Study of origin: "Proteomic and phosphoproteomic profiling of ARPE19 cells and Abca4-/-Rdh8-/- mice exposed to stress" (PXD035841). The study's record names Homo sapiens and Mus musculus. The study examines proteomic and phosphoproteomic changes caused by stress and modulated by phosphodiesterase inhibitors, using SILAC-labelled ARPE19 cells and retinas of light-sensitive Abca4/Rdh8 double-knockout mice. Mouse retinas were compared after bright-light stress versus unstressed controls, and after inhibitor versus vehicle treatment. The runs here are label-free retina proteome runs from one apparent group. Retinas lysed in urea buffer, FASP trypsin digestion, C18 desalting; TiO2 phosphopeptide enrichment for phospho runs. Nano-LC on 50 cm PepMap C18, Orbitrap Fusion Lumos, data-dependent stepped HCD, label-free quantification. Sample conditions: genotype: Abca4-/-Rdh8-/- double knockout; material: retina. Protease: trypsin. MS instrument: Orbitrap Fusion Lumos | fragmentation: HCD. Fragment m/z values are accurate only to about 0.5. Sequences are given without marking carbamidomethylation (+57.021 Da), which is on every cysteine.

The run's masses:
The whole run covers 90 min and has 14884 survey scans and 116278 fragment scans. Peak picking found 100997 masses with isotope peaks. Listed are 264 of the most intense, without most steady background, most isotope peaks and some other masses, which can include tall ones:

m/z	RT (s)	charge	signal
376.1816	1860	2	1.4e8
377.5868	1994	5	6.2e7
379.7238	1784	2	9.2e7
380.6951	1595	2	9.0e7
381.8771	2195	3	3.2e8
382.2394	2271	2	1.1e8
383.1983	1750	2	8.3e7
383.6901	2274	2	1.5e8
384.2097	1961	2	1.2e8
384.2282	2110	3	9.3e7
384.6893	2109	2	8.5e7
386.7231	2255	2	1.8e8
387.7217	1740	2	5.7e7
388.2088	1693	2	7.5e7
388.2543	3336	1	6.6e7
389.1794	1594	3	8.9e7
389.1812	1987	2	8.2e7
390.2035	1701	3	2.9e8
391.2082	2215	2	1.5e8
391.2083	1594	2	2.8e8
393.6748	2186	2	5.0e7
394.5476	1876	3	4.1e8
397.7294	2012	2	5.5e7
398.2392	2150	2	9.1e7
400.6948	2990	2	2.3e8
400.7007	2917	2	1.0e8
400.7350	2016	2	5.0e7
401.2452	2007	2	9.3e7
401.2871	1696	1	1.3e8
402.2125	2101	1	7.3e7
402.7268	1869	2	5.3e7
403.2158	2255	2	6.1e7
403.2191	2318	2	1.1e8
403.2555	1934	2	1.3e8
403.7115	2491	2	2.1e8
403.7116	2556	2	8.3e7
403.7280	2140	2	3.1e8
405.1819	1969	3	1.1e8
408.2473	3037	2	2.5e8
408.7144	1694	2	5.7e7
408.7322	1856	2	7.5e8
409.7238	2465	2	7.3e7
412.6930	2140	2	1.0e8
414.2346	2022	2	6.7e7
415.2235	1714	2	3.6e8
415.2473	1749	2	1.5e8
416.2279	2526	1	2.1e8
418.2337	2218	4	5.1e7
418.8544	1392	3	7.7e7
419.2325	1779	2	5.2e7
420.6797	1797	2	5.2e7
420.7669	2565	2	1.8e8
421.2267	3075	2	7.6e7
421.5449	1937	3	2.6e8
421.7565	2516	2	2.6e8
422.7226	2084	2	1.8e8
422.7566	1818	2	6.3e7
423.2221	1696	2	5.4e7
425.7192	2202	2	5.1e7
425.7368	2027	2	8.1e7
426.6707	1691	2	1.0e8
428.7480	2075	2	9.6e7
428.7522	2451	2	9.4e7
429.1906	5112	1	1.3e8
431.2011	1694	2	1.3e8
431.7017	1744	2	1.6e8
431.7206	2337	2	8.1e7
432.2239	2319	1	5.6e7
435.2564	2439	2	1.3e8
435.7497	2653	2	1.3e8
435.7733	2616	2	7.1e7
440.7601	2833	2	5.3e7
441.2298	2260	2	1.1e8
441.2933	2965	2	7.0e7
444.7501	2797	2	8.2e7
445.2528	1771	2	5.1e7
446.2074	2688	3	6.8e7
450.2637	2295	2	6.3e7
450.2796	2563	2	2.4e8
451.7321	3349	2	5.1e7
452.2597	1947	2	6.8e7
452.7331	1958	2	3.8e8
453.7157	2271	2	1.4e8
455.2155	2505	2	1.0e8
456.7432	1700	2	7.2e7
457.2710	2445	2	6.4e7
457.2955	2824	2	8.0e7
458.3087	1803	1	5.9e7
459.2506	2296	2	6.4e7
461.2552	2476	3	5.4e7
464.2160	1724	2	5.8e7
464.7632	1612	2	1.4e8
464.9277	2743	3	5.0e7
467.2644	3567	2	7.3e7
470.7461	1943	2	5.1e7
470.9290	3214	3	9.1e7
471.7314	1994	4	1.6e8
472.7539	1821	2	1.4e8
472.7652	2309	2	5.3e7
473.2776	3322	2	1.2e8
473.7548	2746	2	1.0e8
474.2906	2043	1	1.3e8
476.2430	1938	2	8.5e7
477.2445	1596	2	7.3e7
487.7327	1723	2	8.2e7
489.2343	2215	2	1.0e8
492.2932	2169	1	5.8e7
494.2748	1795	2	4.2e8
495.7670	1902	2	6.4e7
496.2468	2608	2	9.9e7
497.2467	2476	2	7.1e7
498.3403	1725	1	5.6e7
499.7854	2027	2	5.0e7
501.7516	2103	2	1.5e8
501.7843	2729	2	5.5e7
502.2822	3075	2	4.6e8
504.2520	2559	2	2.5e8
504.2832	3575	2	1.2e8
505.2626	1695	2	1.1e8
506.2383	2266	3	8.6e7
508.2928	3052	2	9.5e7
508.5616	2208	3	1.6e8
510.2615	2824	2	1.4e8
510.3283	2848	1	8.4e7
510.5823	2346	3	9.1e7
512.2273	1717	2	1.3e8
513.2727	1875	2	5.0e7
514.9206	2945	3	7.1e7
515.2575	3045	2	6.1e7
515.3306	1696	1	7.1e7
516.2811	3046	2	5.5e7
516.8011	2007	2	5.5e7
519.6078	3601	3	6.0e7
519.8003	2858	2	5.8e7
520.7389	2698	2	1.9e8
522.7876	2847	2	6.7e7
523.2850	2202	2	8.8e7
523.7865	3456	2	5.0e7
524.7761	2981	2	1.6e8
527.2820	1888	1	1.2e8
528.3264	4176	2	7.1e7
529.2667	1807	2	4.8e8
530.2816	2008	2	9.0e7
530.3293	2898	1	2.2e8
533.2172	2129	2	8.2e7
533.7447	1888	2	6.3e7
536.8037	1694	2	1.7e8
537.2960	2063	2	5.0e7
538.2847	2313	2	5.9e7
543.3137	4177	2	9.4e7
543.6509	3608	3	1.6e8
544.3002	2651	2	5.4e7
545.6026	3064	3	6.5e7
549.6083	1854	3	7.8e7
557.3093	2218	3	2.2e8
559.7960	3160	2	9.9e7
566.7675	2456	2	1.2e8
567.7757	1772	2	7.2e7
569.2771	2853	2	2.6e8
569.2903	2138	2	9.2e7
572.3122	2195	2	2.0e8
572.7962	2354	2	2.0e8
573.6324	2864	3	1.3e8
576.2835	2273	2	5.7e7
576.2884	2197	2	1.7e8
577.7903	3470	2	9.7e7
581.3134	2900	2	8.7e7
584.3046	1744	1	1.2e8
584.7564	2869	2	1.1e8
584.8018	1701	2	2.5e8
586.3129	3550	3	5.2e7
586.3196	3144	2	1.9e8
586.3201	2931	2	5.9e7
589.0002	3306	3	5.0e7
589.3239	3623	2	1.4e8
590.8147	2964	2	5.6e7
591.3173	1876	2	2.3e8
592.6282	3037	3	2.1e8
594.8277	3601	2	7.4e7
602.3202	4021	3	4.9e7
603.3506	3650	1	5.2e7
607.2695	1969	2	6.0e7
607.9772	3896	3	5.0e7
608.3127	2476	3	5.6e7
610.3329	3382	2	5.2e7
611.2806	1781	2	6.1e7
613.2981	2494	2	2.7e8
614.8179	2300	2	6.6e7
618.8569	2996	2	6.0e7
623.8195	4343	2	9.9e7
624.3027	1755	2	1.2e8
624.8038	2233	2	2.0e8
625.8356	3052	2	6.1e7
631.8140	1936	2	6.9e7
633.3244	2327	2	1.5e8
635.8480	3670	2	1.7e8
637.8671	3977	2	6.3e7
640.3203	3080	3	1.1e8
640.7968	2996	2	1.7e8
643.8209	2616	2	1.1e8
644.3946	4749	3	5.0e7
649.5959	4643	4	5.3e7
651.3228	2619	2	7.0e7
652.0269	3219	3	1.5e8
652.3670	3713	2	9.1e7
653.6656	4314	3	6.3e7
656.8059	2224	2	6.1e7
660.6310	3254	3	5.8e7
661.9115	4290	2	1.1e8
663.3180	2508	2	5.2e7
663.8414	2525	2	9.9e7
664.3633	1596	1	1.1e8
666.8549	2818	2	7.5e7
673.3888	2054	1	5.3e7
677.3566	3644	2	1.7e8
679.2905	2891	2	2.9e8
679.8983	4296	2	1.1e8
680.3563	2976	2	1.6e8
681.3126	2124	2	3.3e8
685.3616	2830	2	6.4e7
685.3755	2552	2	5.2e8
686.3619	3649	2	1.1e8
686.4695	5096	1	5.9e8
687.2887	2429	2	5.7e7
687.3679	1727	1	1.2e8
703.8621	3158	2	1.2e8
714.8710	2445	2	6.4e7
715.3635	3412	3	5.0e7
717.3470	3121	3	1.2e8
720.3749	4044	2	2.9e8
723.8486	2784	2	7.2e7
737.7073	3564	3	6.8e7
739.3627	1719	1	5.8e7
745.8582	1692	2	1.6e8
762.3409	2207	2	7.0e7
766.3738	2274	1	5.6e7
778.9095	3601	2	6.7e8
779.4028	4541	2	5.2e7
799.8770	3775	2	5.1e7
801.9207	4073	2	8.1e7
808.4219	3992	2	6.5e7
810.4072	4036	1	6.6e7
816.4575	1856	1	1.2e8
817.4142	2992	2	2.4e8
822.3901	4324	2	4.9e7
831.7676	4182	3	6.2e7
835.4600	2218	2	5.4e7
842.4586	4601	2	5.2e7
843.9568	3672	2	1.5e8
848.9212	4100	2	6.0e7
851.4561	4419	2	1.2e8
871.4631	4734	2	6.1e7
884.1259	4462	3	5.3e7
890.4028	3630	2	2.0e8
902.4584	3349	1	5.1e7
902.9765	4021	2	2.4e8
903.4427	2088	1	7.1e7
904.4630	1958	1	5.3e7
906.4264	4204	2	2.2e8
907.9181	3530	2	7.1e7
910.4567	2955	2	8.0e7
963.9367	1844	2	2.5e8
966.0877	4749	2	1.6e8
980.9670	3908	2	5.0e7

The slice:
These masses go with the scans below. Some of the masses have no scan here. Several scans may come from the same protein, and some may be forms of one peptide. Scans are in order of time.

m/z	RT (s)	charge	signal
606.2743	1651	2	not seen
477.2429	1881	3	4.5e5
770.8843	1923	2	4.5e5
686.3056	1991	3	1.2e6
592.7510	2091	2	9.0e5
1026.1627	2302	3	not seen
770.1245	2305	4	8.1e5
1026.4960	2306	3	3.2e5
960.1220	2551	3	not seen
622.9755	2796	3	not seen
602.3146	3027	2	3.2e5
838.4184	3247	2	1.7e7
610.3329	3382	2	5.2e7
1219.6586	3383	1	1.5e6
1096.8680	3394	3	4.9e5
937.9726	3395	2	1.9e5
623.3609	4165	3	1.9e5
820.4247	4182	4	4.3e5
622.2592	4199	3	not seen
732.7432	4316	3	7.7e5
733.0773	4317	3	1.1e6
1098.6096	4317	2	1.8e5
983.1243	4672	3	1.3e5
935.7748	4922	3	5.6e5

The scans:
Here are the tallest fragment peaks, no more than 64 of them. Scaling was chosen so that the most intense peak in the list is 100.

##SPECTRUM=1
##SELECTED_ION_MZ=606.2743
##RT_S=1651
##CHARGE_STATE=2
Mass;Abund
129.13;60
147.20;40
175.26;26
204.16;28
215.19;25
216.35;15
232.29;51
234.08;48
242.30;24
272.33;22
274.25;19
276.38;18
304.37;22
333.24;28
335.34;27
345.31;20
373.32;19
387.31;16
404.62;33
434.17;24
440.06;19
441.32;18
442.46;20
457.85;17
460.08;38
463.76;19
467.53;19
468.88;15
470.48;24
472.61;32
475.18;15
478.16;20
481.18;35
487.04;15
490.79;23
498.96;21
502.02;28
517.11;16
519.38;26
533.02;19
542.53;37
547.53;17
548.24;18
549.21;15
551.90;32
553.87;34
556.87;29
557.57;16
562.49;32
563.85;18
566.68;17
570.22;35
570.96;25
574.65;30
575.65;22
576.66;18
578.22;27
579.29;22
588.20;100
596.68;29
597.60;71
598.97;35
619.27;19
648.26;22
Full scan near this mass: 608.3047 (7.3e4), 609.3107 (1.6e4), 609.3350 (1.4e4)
First choice: SSESSDGQTVSK
Probability correct: 0.99
Other candidates: none
From: Zinc finger protein 280C (Znf280c, Q6P3Y5)
Fragment annotation: y_1-H2O 129.13 | y_1 or a_2 147.20 | b_2 175.26 | y_2 234.08 | y_3 333.24 | b_4-H2O 373.32 | y_4 434.17 | b_5 478.16 | y_5 562.49 | prec-H2O++ 597.60 | y_6 619.27

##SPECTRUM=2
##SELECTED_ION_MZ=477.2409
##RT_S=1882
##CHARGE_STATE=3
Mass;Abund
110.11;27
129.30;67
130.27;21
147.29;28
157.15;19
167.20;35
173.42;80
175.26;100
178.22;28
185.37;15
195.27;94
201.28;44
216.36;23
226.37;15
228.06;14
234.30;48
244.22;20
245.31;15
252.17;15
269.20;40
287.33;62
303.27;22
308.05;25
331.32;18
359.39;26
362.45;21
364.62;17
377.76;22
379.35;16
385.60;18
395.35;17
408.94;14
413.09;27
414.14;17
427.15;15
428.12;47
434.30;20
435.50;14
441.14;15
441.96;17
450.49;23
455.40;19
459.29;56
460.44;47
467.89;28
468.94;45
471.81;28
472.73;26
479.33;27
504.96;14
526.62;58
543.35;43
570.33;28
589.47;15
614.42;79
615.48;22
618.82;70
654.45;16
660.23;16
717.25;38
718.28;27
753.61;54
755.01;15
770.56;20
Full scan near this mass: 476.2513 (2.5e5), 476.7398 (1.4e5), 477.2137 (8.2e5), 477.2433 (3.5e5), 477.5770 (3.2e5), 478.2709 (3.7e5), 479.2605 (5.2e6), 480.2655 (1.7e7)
First choice: GHPSPLAGVAACHR
Probability correct: 0.99
Other candidates: none
From: Anion exchange protein (Slc4a3, Q9ERP4)
Fragment annotation: Imm-H 110.11 | a_2 167.20 | y_1 175.26 | b_2 195.27 | b_8++ 359.39 | b_4 379.35 | b_9++ 408.94 | y_10++ 526.62 | y_4 543.35 | b_6 589.47 | y_5 614.42 | y_5 isotope 615.48 | y_12++ 618.82 | y_7 770.56

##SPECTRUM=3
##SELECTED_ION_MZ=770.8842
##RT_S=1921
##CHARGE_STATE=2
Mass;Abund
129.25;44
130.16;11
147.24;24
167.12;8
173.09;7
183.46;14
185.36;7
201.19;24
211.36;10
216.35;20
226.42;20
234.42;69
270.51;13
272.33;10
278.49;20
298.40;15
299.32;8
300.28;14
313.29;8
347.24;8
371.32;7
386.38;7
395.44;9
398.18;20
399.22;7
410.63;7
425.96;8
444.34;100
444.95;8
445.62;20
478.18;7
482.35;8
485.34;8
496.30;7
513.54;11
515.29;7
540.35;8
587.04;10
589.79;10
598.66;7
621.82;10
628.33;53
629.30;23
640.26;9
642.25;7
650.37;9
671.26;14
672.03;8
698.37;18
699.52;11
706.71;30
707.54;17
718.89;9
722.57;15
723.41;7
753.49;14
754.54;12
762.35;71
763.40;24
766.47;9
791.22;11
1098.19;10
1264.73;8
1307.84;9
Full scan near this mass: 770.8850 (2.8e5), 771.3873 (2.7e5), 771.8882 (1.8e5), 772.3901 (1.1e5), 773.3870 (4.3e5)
First choice: no confident match

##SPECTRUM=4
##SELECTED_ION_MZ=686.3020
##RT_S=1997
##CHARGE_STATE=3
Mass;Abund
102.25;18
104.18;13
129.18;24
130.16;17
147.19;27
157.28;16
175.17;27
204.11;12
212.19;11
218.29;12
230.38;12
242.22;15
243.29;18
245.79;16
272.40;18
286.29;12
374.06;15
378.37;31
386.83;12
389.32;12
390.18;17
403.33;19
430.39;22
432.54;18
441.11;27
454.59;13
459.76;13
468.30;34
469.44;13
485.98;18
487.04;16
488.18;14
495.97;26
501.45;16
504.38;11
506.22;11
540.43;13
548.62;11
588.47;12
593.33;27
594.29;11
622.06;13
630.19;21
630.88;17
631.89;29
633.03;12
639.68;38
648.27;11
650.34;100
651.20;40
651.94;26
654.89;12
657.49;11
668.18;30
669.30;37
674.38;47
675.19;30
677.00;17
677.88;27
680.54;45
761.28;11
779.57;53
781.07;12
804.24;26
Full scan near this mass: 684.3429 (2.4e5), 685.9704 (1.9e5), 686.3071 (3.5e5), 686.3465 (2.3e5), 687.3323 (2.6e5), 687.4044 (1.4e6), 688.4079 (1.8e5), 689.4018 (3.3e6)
First choice: SSEDKQEMLQTEGSQCAK with an M+1 precursor
Probability correct: 0.75
Other candidates: SSEDKQEMLQ[Deamidated]TEGSQCAK 0.10
From: V-type proton ATPase subunit H (Atp6v1h, Q8BVE3)
Fragment annotation under the best match: Imm-M 104.18 | y_1-H2O 129.18 | y_1 147.19 | b_2 175.17 | y_2 218.29 | y_3 378.37 | b_8++ 468.30 | y_4 506.22 | y_5 593.33 | y_5 isotope 594.29 | b_11++ 639.68 | y_6 650.34 | y_6 isotope 651.20 | y_7 779.57

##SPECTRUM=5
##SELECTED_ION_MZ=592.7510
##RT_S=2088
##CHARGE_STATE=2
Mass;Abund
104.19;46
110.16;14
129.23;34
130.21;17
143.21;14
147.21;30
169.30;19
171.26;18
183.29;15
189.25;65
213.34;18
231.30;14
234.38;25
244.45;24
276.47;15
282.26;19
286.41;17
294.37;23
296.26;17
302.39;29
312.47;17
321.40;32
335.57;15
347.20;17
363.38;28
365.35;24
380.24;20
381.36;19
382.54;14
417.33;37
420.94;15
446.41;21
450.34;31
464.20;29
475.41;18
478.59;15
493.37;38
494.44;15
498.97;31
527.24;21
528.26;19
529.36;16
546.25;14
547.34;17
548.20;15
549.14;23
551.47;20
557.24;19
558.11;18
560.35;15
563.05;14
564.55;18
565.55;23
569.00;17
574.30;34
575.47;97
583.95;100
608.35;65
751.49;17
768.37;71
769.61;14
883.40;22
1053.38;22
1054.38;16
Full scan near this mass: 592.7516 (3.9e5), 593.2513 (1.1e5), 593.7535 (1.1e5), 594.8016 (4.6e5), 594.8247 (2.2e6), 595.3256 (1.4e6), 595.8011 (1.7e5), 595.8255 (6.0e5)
First choice: MGLDCGTESSK
Probability correct: 0.99
Other candidates: none
From: Phosphoglycerate kinase 1 (Pgk1, P09411)
Fragment annotation: y_1-H2O 129.23 | y_1 147.21 | b_2-H2O 171.26 | b_2 189.25 | y_2 234.38 | y_5++ 276.47 | b_3 302.39 | y_3 321.40 | b_4 417.33 | y_4 450.34 | y_9++ 498.97 | y_5 551.47 | prec-H2O++ 583.95 | y_6 608.35 | y_7 768.37 | y_8 883.40 | y_10 1053.38 | y_10 isotope 1054.38

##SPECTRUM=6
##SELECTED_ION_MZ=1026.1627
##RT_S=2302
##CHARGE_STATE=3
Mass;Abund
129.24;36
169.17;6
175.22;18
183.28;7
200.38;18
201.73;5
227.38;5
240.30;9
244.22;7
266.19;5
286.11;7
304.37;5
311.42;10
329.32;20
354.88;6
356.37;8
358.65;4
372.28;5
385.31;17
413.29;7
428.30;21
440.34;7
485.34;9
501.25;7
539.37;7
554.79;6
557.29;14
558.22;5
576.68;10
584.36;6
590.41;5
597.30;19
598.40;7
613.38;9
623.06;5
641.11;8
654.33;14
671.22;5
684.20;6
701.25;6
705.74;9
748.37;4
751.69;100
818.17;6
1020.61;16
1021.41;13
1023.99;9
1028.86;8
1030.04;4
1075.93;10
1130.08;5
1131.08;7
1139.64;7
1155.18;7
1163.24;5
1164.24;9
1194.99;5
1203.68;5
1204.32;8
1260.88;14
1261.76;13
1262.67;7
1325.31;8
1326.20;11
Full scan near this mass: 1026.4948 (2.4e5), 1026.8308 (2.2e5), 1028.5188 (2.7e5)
First choice: AKEVENEQTPVSEPEEEKGSQPGPPVER
Probability correct: 0.99
Other candidates: none
From: Band 4.1-like protein 2 (Epb41l2, O70318)
Fragment annotation: y_1 175.22 | b_2-NH3 183.28 | b_2 200.38 | y_2 304.37 | b_3 329.32 | y_3-H2O 385.31 | b_4 428.30 | y_8++ 440.34 | b_5-H2O 539.37 | b_5 557.29 | b_5 isotope 558.22 | y_11++ 576.68 | y_5 597.30 | y_5 isotope 598.40 | b_11++ 613.38 | y_12++ 641.11 | y_6 or b_6-NH3 654.33 | y_13++ 705.74 | y_7 751.69 | prec-H2O+++ 1020.61 | y_23++ 1260.88 | y_24++ 1325.31

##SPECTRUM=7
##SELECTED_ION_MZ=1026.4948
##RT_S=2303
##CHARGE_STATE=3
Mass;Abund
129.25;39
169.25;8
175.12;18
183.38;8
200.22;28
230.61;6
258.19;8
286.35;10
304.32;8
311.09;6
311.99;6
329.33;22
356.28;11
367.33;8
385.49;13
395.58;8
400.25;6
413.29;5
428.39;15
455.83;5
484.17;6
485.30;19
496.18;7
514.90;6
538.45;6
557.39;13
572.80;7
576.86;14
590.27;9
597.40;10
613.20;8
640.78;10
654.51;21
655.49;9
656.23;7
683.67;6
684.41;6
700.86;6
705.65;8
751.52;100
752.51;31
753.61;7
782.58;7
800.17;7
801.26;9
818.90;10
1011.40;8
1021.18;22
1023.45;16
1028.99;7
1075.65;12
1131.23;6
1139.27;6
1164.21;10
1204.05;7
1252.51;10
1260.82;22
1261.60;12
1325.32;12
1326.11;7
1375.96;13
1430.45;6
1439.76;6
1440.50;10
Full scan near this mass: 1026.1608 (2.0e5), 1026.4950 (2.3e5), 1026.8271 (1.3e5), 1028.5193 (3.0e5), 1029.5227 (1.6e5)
First choice: AKEVENEQTPVSEPEEEKGSQPGPPVER with an M+1 precursor
Probability correct: 0.45
Other candidates: AKEVENEQTPVSEPEEEKGSQ[Deamidated]PGPPVER 0.20
From: Band 4.1-like protein 2 (Epb41l2, O70318), if the peptide is right
Fragment annotation under the best match: y_1 175.12 | b_2 200.22 | y_2-H2O 286.35 | y_2 304.32 | b_3 329.33 | b_4 428.39 | b_5 557.39 | y_5 597.40 | y_6 654.51 | y_6 isotope 655.49 | y_19+++ 683.67 | y_13++ 705.65 | y_7 751.52 | y_7 isotope 752.51 | b_7-H2O 782.58 | y_15++ 818.90 | y_10 1023.45 | y_21++ 1139.27 | y_23++ 1260.82 | y_24++ 1325.32 | y_26-H2O++ 1430.45

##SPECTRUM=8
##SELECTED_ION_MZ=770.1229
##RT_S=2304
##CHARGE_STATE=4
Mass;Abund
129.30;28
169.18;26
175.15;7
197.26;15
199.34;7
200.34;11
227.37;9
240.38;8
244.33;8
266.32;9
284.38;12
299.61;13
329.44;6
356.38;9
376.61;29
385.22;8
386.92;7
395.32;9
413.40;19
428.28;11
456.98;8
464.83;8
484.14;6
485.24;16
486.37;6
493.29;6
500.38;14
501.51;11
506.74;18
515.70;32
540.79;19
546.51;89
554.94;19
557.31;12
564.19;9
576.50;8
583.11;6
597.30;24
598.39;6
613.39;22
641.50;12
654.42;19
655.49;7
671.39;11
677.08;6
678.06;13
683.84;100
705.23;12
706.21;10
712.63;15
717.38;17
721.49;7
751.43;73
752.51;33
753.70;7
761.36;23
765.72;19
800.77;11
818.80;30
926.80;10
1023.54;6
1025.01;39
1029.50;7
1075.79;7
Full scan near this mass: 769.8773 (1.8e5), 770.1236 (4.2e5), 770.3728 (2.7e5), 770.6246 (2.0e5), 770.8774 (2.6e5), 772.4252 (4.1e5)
First choice: AKEVENEQTPVSEPEEEKGSQPGPPVER with an M+1 precursor
Probability correct: 0.35
Other candidates: AKEVENEQTPVSEPEEEKGSQ[Deamidated]PGPPVER 0.30
From: Band 4.1-like protein 2 (Epb41l2, O70318), if the peptide is right
Fragment annotation under the best match: y_1 175.15 | b_2 200.34 | b_3 329.44 | y_3-H2O 385.22 | b_4 428.28 | b_8++ 464.83 | y_4 500.38 | b_9++ 515.70 | b_5 557.31 | y_11++ 576.50 | y_5 597.30 | y_5 isotope 598.39 | b_11++ 613.39 | y_6 654.42 | y_6 isotope 655.49 | b_6 671.39 | y_20+++ 717.38 | b_13++ 721.49 | y_7 751.43 | y_7 isotope 752.51 | prec-H2O++++ 765.72 | y_15++ 818.80 | y_17++ 926.80 | y_10 1023.54 | b_9 1029.50

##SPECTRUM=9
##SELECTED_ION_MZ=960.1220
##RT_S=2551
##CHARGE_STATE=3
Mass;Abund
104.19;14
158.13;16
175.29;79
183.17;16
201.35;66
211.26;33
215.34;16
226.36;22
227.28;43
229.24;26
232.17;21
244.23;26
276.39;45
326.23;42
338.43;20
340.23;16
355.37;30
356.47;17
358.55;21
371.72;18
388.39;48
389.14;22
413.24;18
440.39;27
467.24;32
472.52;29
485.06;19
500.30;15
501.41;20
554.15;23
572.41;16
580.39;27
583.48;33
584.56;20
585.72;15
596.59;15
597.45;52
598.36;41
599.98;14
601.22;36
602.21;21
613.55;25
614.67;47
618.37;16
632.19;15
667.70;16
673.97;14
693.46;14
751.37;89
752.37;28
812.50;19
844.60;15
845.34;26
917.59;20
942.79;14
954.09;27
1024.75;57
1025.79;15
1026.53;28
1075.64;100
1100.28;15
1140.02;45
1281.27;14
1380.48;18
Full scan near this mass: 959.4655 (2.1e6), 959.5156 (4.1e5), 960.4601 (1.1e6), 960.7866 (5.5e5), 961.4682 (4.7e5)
First choice: EVENEQTPVSEPEEEKGSQPGPPVER with an M+1 precursor
Probability correct: 0.75
Other candidates: EVENEQTPVSEPEEEKGSQ[Deamidated]PGPPVER 0.10
From: Band 4.1-like protein 2 (Epb41l2, O70318)
Fragment annotation under the best match: y_1-NH3 158.13 | y_1 175.29 | a_2 201.35 | b_2-H2O 211.26 | b_2 229.24 | b_3-H2O 340.23 | y_8++ 440.39 | y_4 500.30 | y_5-NH3 580.39 | y_5 597.45 | b_5 601.22 | y_17+++ 618.37 | y_7 751.37 | y_7 isotope 752.37 | b_7-H2O 812.50 | prec-H2O+++ 954.09 | y_19++ 1024.75 | b_9 1026.53

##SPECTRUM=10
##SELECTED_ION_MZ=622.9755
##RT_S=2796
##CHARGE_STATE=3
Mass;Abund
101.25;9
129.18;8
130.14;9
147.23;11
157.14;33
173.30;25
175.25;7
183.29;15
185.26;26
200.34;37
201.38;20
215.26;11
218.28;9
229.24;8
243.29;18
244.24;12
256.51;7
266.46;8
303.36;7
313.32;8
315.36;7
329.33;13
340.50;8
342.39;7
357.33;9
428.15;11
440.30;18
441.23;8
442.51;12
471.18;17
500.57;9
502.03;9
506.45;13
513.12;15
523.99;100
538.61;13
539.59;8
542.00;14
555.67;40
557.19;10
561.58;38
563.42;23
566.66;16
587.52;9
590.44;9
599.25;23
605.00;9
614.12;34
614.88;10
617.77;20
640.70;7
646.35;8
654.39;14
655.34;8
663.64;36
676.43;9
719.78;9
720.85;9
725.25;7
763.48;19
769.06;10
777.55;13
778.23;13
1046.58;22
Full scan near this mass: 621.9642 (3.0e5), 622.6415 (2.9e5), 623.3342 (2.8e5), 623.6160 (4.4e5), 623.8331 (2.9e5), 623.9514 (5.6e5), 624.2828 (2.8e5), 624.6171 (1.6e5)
First choice: ALQDLENAASGDAAVHQR with an M+1 precursor
Probability correct: 0.90
Other candidates: none
From: Regulation of nuclear pre-mRNA domain-containing protein 1A (Rprd1a, Q8VDS4)
Fragment annotation: a_2 or y_1-H2O 157.14 | y_1 175.25 | b_2 185.26 | y_2 303.36 | b_3 313.32 | b_4 428.15 | y_3 440.30 | y_9++ 471.18 | y_10++ 506.45 | y_11++ 542.00 | y_16+++ 561.58 | y_17+++ or y_12++ 599.25 | y_13++ 663.64 | y_14++ 719.78 | y_15++ 777.55

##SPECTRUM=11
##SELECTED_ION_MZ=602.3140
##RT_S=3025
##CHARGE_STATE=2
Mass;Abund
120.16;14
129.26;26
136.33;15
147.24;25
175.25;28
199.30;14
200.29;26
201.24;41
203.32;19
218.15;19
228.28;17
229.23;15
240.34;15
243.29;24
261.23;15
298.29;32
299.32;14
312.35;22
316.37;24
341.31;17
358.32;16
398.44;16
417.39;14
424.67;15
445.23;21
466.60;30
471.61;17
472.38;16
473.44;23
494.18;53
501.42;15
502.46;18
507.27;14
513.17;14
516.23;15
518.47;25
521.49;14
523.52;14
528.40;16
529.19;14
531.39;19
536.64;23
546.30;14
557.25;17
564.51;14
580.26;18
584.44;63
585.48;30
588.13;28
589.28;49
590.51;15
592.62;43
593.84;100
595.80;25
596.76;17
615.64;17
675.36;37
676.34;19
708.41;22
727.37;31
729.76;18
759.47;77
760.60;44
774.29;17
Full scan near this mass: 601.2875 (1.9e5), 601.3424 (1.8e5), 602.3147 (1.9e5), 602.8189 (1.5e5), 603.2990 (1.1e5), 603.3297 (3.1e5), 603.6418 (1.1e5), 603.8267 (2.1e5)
First choice: DSLEGLATAAQK
Probability correct: 0.95
Other candidates: none
From: Pseudouridylate synthase RPUSD2 (Rpusd2, Q149F1)
Fragment annotation: y_1-H2O 129.26 | y_1 147.24 | a_2 175.25 | b_2 203.32 | b_3-H2O 298.29 | b_3 316.37 | y_4 417.39 | b_4 445.23 | y_5-NH3 or y_10++ 501.42 | b_5 502.46 | y_5 518.47 | y_6 589.28 | y_8 759.47 | y_8 isotope 760.60

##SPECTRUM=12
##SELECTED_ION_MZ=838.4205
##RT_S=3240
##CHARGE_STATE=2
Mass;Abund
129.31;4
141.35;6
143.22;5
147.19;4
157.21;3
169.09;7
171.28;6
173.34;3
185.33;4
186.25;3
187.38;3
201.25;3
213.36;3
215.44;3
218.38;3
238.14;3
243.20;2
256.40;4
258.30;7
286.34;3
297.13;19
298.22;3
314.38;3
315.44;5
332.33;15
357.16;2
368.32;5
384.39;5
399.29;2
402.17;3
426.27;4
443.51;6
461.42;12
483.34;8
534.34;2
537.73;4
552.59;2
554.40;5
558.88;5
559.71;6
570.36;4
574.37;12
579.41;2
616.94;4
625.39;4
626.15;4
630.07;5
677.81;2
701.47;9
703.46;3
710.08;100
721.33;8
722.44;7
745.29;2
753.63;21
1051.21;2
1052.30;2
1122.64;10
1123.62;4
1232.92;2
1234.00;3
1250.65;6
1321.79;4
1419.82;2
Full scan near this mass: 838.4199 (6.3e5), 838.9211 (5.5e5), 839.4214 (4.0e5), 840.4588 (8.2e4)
First choice: GLSPAQADSQFLENAK
Probability correct: 0.99
Other candidates: none
From: Band 4.1-like protein 2 (Epb41l2, O70318)
Fragment annotation: y_1-H2O 129.31 | a_2 143.22 | y_1 147.19 | b_2 171.28 | y_2-NH3 201.25 | y_2 218.38 | b_3 258.30 | y_3-H2O 314.38 | y_3 332.33 | b_5 426.27 | y_4 461.42 | b_6 554.40 | y_5 574.37 | b_7 625.39 | y_6-H2O 703.46 | y_13++ 710.08 | y_6 721.33 | y_14++ 753.63 | y_10 1122.64 | y_10 isotope 1123.62 | y_11 1250.65 | y_12 1321.79

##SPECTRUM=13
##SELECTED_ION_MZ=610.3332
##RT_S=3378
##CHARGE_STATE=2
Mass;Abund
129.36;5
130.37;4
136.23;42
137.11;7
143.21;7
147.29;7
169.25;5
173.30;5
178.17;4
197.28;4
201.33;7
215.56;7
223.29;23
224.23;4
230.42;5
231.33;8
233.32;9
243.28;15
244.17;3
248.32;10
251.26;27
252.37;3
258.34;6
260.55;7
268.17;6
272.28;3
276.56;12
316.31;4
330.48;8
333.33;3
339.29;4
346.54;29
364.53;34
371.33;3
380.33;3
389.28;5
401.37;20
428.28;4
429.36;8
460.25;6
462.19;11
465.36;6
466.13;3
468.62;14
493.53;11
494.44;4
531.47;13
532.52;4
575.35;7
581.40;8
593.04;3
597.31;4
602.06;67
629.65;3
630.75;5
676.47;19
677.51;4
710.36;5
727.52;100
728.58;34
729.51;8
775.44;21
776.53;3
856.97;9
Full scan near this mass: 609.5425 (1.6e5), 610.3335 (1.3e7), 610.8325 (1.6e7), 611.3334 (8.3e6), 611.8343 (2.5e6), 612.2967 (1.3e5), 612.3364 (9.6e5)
First choice: YSLEPVAAELK
Probability correct: 0.99
Other candidates: none
From: Phosphoglycerate kinase 1 (Pgk1, P09411)
Fragment annotation: y_1-H2O 129.36 | y_1 147.29 | a_2 223.29 | b_2-H2O 233.32 | y_2-NH3 243.28 | b_2 251.26 | y_2 260.55 | b_3-H2O 346.54 | b_3 or y_7++ 364.53 | y_3-H2O 371.33 | a_4 465.36 | b_4 493.53 | b_4 isotope 494.44 | y_5 531.47 | y_5 isotope 532.52 | y_7 727.52 | y_7 isotope 728.58

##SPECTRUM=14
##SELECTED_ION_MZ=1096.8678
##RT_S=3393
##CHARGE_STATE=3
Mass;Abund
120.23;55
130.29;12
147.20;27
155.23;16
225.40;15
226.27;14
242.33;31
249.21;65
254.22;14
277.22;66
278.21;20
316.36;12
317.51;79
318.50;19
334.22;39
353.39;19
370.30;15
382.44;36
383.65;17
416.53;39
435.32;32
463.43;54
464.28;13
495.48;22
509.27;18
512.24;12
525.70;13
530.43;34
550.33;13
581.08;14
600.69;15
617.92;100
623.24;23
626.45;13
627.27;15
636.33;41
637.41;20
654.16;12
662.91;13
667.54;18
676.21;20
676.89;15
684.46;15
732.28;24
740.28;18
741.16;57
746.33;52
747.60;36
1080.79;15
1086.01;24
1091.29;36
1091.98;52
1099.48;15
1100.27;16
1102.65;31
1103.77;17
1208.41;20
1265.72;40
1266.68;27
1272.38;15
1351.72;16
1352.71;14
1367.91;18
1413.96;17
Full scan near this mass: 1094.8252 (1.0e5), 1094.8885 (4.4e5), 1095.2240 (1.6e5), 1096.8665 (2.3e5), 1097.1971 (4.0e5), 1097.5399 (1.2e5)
First choice: FEGEPATHTQPGVQLQSNTYDLQESNVGLK with an M+1 precursor
Probability correct: 0.65
Other candidates: FEGEPATHTQ[Deamidated]PGVQLQSNTYDLQESNVGLK 0.10
From: Septin-6 (Septin6, Q9R1T4), if the peptide is right
Fragment annotation under the best match: Imm-F 120.23 | y_1 147.20 | y_2-H2O 242.33 | a_2 249.21 | b_2 277.22 | b_3 334.22 | y_4 416.53 | b_8++ 435.32 | y_5 530.43 | y_13++ 741.16 | y_7 746.33 | y_10 1102.65 | y_10 isotope 1103.77 | y_11 1265.72 | y_11 isotope 1266.68 | b_13 1351.72 | b_13 isotope 1352.71

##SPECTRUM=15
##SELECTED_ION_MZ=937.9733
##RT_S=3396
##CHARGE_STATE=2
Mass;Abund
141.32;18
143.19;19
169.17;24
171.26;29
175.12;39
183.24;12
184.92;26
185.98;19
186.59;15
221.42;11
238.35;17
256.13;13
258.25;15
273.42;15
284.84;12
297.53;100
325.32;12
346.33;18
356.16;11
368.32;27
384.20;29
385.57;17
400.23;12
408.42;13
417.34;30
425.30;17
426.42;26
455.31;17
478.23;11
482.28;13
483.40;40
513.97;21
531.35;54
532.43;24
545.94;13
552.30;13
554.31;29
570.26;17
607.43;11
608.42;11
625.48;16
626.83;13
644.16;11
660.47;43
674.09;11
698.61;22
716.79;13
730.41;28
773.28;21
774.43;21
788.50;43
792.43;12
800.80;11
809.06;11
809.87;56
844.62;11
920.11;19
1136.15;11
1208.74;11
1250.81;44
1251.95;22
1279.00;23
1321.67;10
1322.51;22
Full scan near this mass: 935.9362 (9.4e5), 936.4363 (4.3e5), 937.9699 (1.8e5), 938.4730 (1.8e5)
Compared with scan 12, this peptide measures about 199.11 Da heavier. The peaks in common include scan 12's b_2, b_3, b_5, b_6 and b_7. Moved by the same mass: that scan's y_1 to 346.33 (y_2 here), y_2 to 417.34 (y_3 here), y_3 to 531.35 (y_4 here), y_4 to 660.47 (y_5 here), y_5 to 773.28 (y_6 here).
First choice: GLSPAQADSQFLENAK[Carbamyl]R
Probability correct: 0.90
Other candidates: none
From: Band 4.1-like protein 2 (Epb41l2, O70318)
Fragment annotation: a_2 143.19 | b_2 171.26 | y_1 175.12 | b_3 258.25 | y_2 346.33 | y_3-NH3 400.23 | b_5-H2O 408.42 | y_3 417.34 | b_5 426.42 | y_4 531.35 | y_4 isotope 532.43 | b_6 554.31 | b_7-H2O 607.43 | b_7-NH3 608.42 | b_7 625.48 | y_5 660.47 | y_6 773.28 | y_14++ 809.87 | y_10 1250.81 | y_10 isotope 1251.95 | y_11 1321.67

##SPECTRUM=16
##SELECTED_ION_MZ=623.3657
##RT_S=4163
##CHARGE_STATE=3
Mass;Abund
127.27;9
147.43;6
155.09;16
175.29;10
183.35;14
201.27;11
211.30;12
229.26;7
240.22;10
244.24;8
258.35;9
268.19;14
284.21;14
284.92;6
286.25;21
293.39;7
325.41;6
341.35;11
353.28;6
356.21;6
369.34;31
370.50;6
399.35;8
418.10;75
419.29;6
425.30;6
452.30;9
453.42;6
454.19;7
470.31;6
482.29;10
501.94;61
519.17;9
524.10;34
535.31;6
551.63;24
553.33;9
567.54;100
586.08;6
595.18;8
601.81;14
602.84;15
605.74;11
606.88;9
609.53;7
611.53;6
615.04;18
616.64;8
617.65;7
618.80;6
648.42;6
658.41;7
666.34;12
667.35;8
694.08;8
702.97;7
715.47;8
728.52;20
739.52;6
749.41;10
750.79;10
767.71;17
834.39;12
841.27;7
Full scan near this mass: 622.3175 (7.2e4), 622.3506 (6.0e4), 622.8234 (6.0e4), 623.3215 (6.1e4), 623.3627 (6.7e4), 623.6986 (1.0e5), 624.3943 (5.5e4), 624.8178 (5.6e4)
First choice: APSLLALTPGLPGLPASHR
Probability correct: 0.99
Other candidates: none
From: Ventral anterior homeobox 2 (Vax2, Q9WTP9)
Fragment annotation: y_1 175.29 | y_5++ 284.21 | b_4 369.34 | b_4 isotope 370.50 | y_3 399.35 | y_8++ 418.10 | y_4-H2O or b_10-H2O++ 452.30 | y_4 470.31 | b_5 482.29 | b_6-H2O 535.31 | y_11++ 551.63 | b_6 553.33 | y_5 or y_17+++ 567.54 | y_12++ 601.81 | b_7-H2O 648.42 | y_13++ 658.41 | b_7 666.34 | y_14++ 694.08 | b_8-H2O 749.41 | y_15++ 750.79 | b_8 767.71 | y_8 834.39

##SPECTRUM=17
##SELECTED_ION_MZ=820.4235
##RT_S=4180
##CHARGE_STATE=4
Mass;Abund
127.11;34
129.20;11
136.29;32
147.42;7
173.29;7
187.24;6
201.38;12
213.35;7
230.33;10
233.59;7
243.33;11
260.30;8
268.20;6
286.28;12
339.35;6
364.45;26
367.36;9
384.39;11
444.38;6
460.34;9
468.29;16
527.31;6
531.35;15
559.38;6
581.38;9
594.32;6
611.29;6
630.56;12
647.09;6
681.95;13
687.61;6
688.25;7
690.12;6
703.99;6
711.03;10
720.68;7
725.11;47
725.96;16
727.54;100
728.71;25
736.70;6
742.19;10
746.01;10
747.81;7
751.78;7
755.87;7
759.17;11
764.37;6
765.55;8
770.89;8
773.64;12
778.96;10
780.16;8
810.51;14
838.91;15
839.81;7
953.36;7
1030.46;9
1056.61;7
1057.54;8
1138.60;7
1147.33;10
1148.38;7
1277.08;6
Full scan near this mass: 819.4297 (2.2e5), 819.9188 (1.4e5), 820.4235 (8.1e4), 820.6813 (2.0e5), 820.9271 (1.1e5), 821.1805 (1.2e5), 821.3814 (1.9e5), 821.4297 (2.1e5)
Compared with scan 13, the neutral mass is about 2059.01 Da heavier. Recurring here: that scan's y_2, y_5 and y_7.
First choice: SVVLMSHLGRPDGVPMPDK[Carbamyl]YSLEPVAAELK
Probability correct: 0.85
Other candidates: none
From: Phosphoglycerate kinase 1 (Pgk1, P09411)
Fragment annotation: y_1-H2O 129.20 | Imm-Y 136.29 | b_2 187.24 | y_2-NH3 243.33 | y_2 260.30 | b_3-H2O 268.20 | b_3 286.28 | y_7++ 364.45 | y_4 460.34 | y_5 531.35 | y_16+++ 611.29 | y_6 630.56 | b_12++ 647.09 | b_14++ 725.11 | y_7 727.54 | y_7 isotope 728.71 | b_21+++ 770.89 | b_15++ 773.64 | b_16++ 838.91 | b_19++ 1030.46 | y_10 1056.61

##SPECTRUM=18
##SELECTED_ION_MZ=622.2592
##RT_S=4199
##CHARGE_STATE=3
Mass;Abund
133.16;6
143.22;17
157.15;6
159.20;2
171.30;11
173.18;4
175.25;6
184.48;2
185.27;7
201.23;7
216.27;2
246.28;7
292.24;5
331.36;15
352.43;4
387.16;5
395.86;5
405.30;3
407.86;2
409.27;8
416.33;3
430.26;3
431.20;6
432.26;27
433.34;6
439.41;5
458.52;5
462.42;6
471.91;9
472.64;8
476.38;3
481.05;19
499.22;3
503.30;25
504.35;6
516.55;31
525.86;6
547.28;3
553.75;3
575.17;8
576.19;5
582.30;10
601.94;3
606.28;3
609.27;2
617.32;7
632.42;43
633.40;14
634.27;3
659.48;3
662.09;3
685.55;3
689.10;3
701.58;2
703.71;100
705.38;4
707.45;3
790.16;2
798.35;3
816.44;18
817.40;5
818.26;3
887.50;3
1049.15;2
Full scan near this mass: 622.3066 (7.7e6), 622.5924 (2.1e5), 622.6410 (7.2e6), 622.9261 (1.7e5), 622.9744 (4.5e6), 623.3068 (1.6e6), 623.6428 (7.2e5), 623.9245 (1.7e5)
First choice: DSDDSAATPQDETVEER
Probability correct: 0.55
Other candidates: none
From: Triple functional domain protein (TRIO, O75962, Homo sapiens), if the peptide is right
Fragment annotation: y_1-H2O 157.15 | y_8++ 503.30 | b_7 662.09

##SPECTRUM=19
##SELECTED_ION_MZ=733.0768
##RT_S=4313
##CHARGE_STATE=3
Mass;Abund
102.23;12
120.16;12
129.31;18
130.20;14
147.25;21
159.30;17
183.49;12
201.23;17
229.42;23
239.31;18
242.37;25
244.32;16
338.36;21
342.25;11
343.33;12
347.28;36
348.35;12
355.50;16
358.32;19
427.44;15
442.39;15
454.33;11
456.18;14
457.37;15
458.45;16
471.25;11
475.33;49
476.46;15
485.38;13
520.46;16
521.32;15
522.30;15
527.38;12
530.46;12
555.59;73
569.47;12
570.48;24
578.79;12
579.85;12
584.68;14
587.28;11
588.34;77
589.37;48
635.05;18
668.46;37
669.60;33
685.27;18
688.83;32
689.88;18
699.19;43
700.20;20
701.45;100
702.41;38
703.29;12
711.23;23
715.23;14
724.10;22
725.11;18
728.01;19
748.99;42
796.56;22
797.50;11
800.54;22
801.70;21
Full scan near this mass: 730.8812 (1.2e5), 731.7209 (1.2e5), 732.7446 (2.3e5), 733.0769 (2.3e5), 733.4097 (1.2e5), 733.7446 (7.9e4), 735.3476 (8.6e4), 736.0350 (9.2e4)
First choice: KLEALLQGGEVEEVILQAEK with an M+1 precursor
Probability correct: 0.85
Other candidates: none
From: NADH dehydrogenase [ubiquinone] 1 alpha subcomplex subunit 5 (Ndufa5, Q9CPP6)
Fragment annotation: y_1 147.25 | a_3 343.33 | y_3 347.28 | b_8++ 427.44 | b_4 442.39 | y_4 475.33 | y_4 isotope 476.46 | b_10++ 520.46 | a_5 527.38 | y_5 588.34 | b_6 668.46 | b_13++ 699.19 | y_6 701.45 | y_6 isotope 702.41 | b_7 796.56 | b_7 isotope 797.50 | y_7 800.54

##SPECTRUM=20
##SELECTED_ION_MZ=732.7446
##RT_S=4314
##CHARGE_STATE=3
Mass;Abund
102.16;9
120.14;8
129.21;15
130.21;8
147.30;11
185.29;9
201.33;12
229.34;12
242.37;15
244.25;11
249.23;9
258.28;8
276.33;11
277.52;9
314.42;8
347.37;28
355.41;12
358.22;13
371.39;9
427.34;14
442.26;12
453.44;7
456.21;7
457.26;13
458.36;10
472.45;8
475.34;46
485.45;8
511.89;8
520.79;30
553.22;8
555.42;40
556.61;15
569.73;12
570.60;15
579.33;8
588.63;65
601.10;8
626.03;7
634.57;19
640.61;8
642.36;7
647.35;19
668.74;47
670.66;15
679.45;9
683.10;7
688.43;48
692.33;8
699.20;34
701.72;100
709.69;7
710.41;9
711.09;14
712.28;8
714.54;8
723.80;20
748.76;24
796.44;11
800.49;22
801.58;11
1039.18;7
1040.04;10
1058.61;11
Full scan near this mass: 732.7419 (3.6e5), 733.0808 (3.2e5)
First choice: KLEALLQGGEVEEVILQAEK
Probability correct: 0.99
Other candidates: none
From: NADH dehydrogenase [ubiquinone] 1 alpha subcomplex subunit 5 (Ndufa5, Q9CPP6)
Fragment annotation: y_1-H2O 129.21 | y_1 147.30 | b_2 242.37 | y_2-H2O 258.28 | y_2 276.33 | y_3 347.37 | b_3 371.39 | b_8++ 427.34 | b_4 442.26 | b_9++ 456.21 | y_4 475.34 | b_10++ 520.79 | b_5 555.42 | b_5 isotope 556.61 | y_10++ 579.33 | y_5 588.63 | b_12++ 634.57 | a_6 640.61 | b_6 668.74 | b_13++ 699.20 | y_6 701.72 | b_14++ 748.76 | y_7 800.49 | y_7 isotope 801.58 | y_9 1058.61

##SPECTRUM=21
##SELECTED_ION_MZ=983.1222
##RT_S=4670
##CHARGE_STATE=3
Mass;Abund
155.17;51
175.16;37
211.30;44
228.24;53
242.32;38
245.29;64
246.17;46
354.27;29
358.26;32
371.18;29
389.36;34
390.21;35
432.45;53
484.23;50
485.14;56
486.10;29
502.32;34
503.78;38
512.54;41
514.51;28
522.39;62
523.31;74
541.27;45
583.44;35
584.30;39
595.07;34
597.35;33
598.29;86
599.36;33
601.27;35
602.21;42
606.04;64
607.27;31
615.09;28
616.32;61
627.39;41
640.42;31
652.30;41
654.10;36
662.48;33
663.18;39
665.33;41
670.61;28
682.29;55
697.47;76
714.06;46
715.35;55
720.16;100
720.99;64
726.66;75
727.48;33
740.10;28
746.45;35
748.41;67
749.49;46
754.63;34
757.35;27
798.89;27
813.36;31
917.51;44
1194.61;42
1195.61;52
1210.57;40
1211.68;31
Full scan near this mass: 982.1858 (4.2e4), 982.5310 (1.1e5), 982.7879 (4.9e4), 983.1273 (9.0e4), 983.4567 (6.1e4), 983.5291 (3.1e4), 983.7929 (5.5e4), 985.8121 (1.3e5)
First choice: ARPPGQEMVDELQGPFSYDFSYWAR with an M+1 precursor
Probability correct: 0.85
Other candidates: none
From: BOS complex subunit NOMO1 (Nomo1, Q6GQT9)
Fragment annotation: y_1 175.16 | b_2 228.24 | y_3 432.45 | b_10++ 541.27 | b_11++ 606.04 | b_12++ 662.48 | y_5 682.29 | b_13++ 726.66 | y_12++ 748.41 | y_9 1194.61 | b_11 1210.57 | b_11 isotope 1211.68

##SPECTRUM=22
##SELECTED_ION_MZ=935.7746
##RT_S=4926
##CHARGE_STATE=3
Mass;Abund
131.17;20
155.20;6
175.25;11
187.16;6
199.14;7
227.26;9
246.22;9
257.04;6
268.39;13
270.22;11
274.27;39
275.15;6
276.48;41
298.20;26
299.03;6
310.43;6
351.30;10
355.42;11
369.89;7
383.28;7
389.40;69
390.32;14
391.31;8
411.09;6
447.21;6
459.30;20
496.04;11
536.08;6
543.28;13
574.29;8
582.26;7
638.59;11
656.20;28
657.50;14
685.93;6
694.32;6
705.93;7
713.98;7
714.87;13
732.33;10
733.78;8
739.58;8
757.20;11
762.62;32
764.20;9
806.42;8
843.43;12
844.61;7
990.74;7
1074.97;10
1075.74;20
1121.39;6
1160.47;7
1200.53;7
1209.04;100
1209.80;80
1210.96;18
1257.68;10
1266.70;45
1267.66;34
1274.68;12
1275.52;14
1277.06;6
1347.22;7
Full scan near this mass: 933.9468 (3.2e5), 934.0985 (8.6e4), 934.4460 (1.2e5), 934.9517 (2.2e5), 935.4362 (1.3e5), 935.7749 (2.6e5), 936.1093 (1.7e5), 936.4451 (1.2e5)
First choice: ICDPGLTSFEPEALGN[Deamidated]LVEGMDFHR
Probability correct: 0.80
Other candidates: none
From: Calcium/calmodulin-dependent protein kinase type II subunit beta (Camk2b, P28652), if the peptide is right
Fragment annotation: y_1 175.25 | a_2 246.22 | b_2 274.27 | b_3 389.40 | b_3 isotope 390.32 | y_3 459.30 | y_8++ 496.04 | b_5 543.28 | y_4 574.29 | y_11++ 638.59 | b_6 656.20 | y_12-H2O++ 685.93 | b_14-H2O++ or b_7 757.20 | y_6 762.62 | y_8 990.74 | y_19++ 1075.74 | y_21++ 1160.47 | y_22++ 1209.04 | y_11-H2O or y_23-H2O++ 1257.68 | y_23++ 1266.70 | y_11 1275.52

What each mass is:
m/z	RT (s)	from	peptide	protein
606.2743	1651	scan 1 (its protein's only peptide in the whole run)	SSESSDGQTVSK	Znf280c (rests on one peptide)
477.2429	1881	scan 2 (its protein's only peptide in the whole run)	GHPSPLAGVAACHR	Slc4a3 (rests on one peptide)
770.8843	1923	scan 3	no label	-
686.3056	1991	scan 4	SSEDKQEMLQTEGSQCAK with an M+1 precursor (modification uncertain)	Atp6v1h
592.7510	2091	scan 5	MGLDCGTESSK	Pgk1
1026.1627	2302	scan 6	AKEVENEQTPVSEPEEEKGSQPGPPVER	Epb41l2
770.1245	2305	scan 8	AKEVENEQTPVSEPEEEKGSQPGPPVER with an M+1 precursor (only a guess)	Epb41l2, if the peptide is right
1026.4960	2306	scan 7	AKEVENEQTPVSEPEEEKGSQPGPPVER with an M+1 precursor (only a guess)	Epb41l2, if the peptide is right
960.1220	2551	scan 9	EVENEQTPVSEPEEEKGSQPGPPVER with an M+1 precursor (uncertain)	Epb41l2
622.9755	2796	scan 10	ALQDLENAASGDAAVHQR with an M+1 precursor	Rprd1a
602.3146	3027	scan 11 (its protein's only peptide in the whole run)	DSLEGLATAAQK	Rpusd2 (rests on one peptide)
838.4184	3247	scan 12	GLSPAQADSQFLENAK	Epb41l2
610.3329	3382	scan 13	YSLEPVAAELK	Pgk1
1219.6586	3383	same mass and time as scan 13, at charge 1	YSLEPVAAELK	Pgk1
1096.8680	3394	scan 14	FEGEPATHTQPGVQLQSNTYDLQESNVGLK with an M+1 precursor (uncertain)	Septin6, if the peptide is right
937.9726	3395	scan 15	GLSPAQADSQFLENAK[Carbamyl]R	Epb41l2
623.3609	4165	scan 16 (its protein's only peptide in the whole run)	APSLLALTPGLPGLPASHR	Vax2 (rests on one peptide)
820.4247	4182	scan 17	SVVLMSHLGRPDGVPMPDK[Carbamyl]YSLEPVAAELK	Pgk1
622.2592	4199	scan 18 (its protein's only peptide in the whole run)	DSDDSAATPQDETVEER (uncertain)	TRIO, if the peptide is right (rests on one peptide)
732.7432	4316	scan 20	KLEALLQGGEVEEVILQAEK	Ndufa5
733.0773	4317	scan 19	KLEALLQGGEVEEVILQAEK with an M+1 precursor	Ndufa5
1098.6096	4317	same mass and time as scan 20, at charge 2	KLEALLQGGEVEEVILQAEK	Ndufa5
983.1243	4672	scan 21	ARPPGQEMVDELQGPFSYDFSYWAR with an M+1 precursor	Nomo1
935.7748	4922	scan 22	ICDPGLTSFEPEALGN[Deamidated]LVEGMDFHR (uncertain)	Camk2b, if the peptide is right

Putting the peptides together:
- Scans 5, 13 and 17: 3 peptides of Phosphoglycerate kinase 1 (Pgk1, P09411). These scans cover residues 57-86 and 312-322 of its 417 residues.
- Scans 6, 9, 12 and 15: 4 peptides of Band 4.1-like protein 2 (Epb41l2, O70318). These scans cover residues 27-54 and 377-393 of its 988 residues. Scans 7 and 8 may belong here too.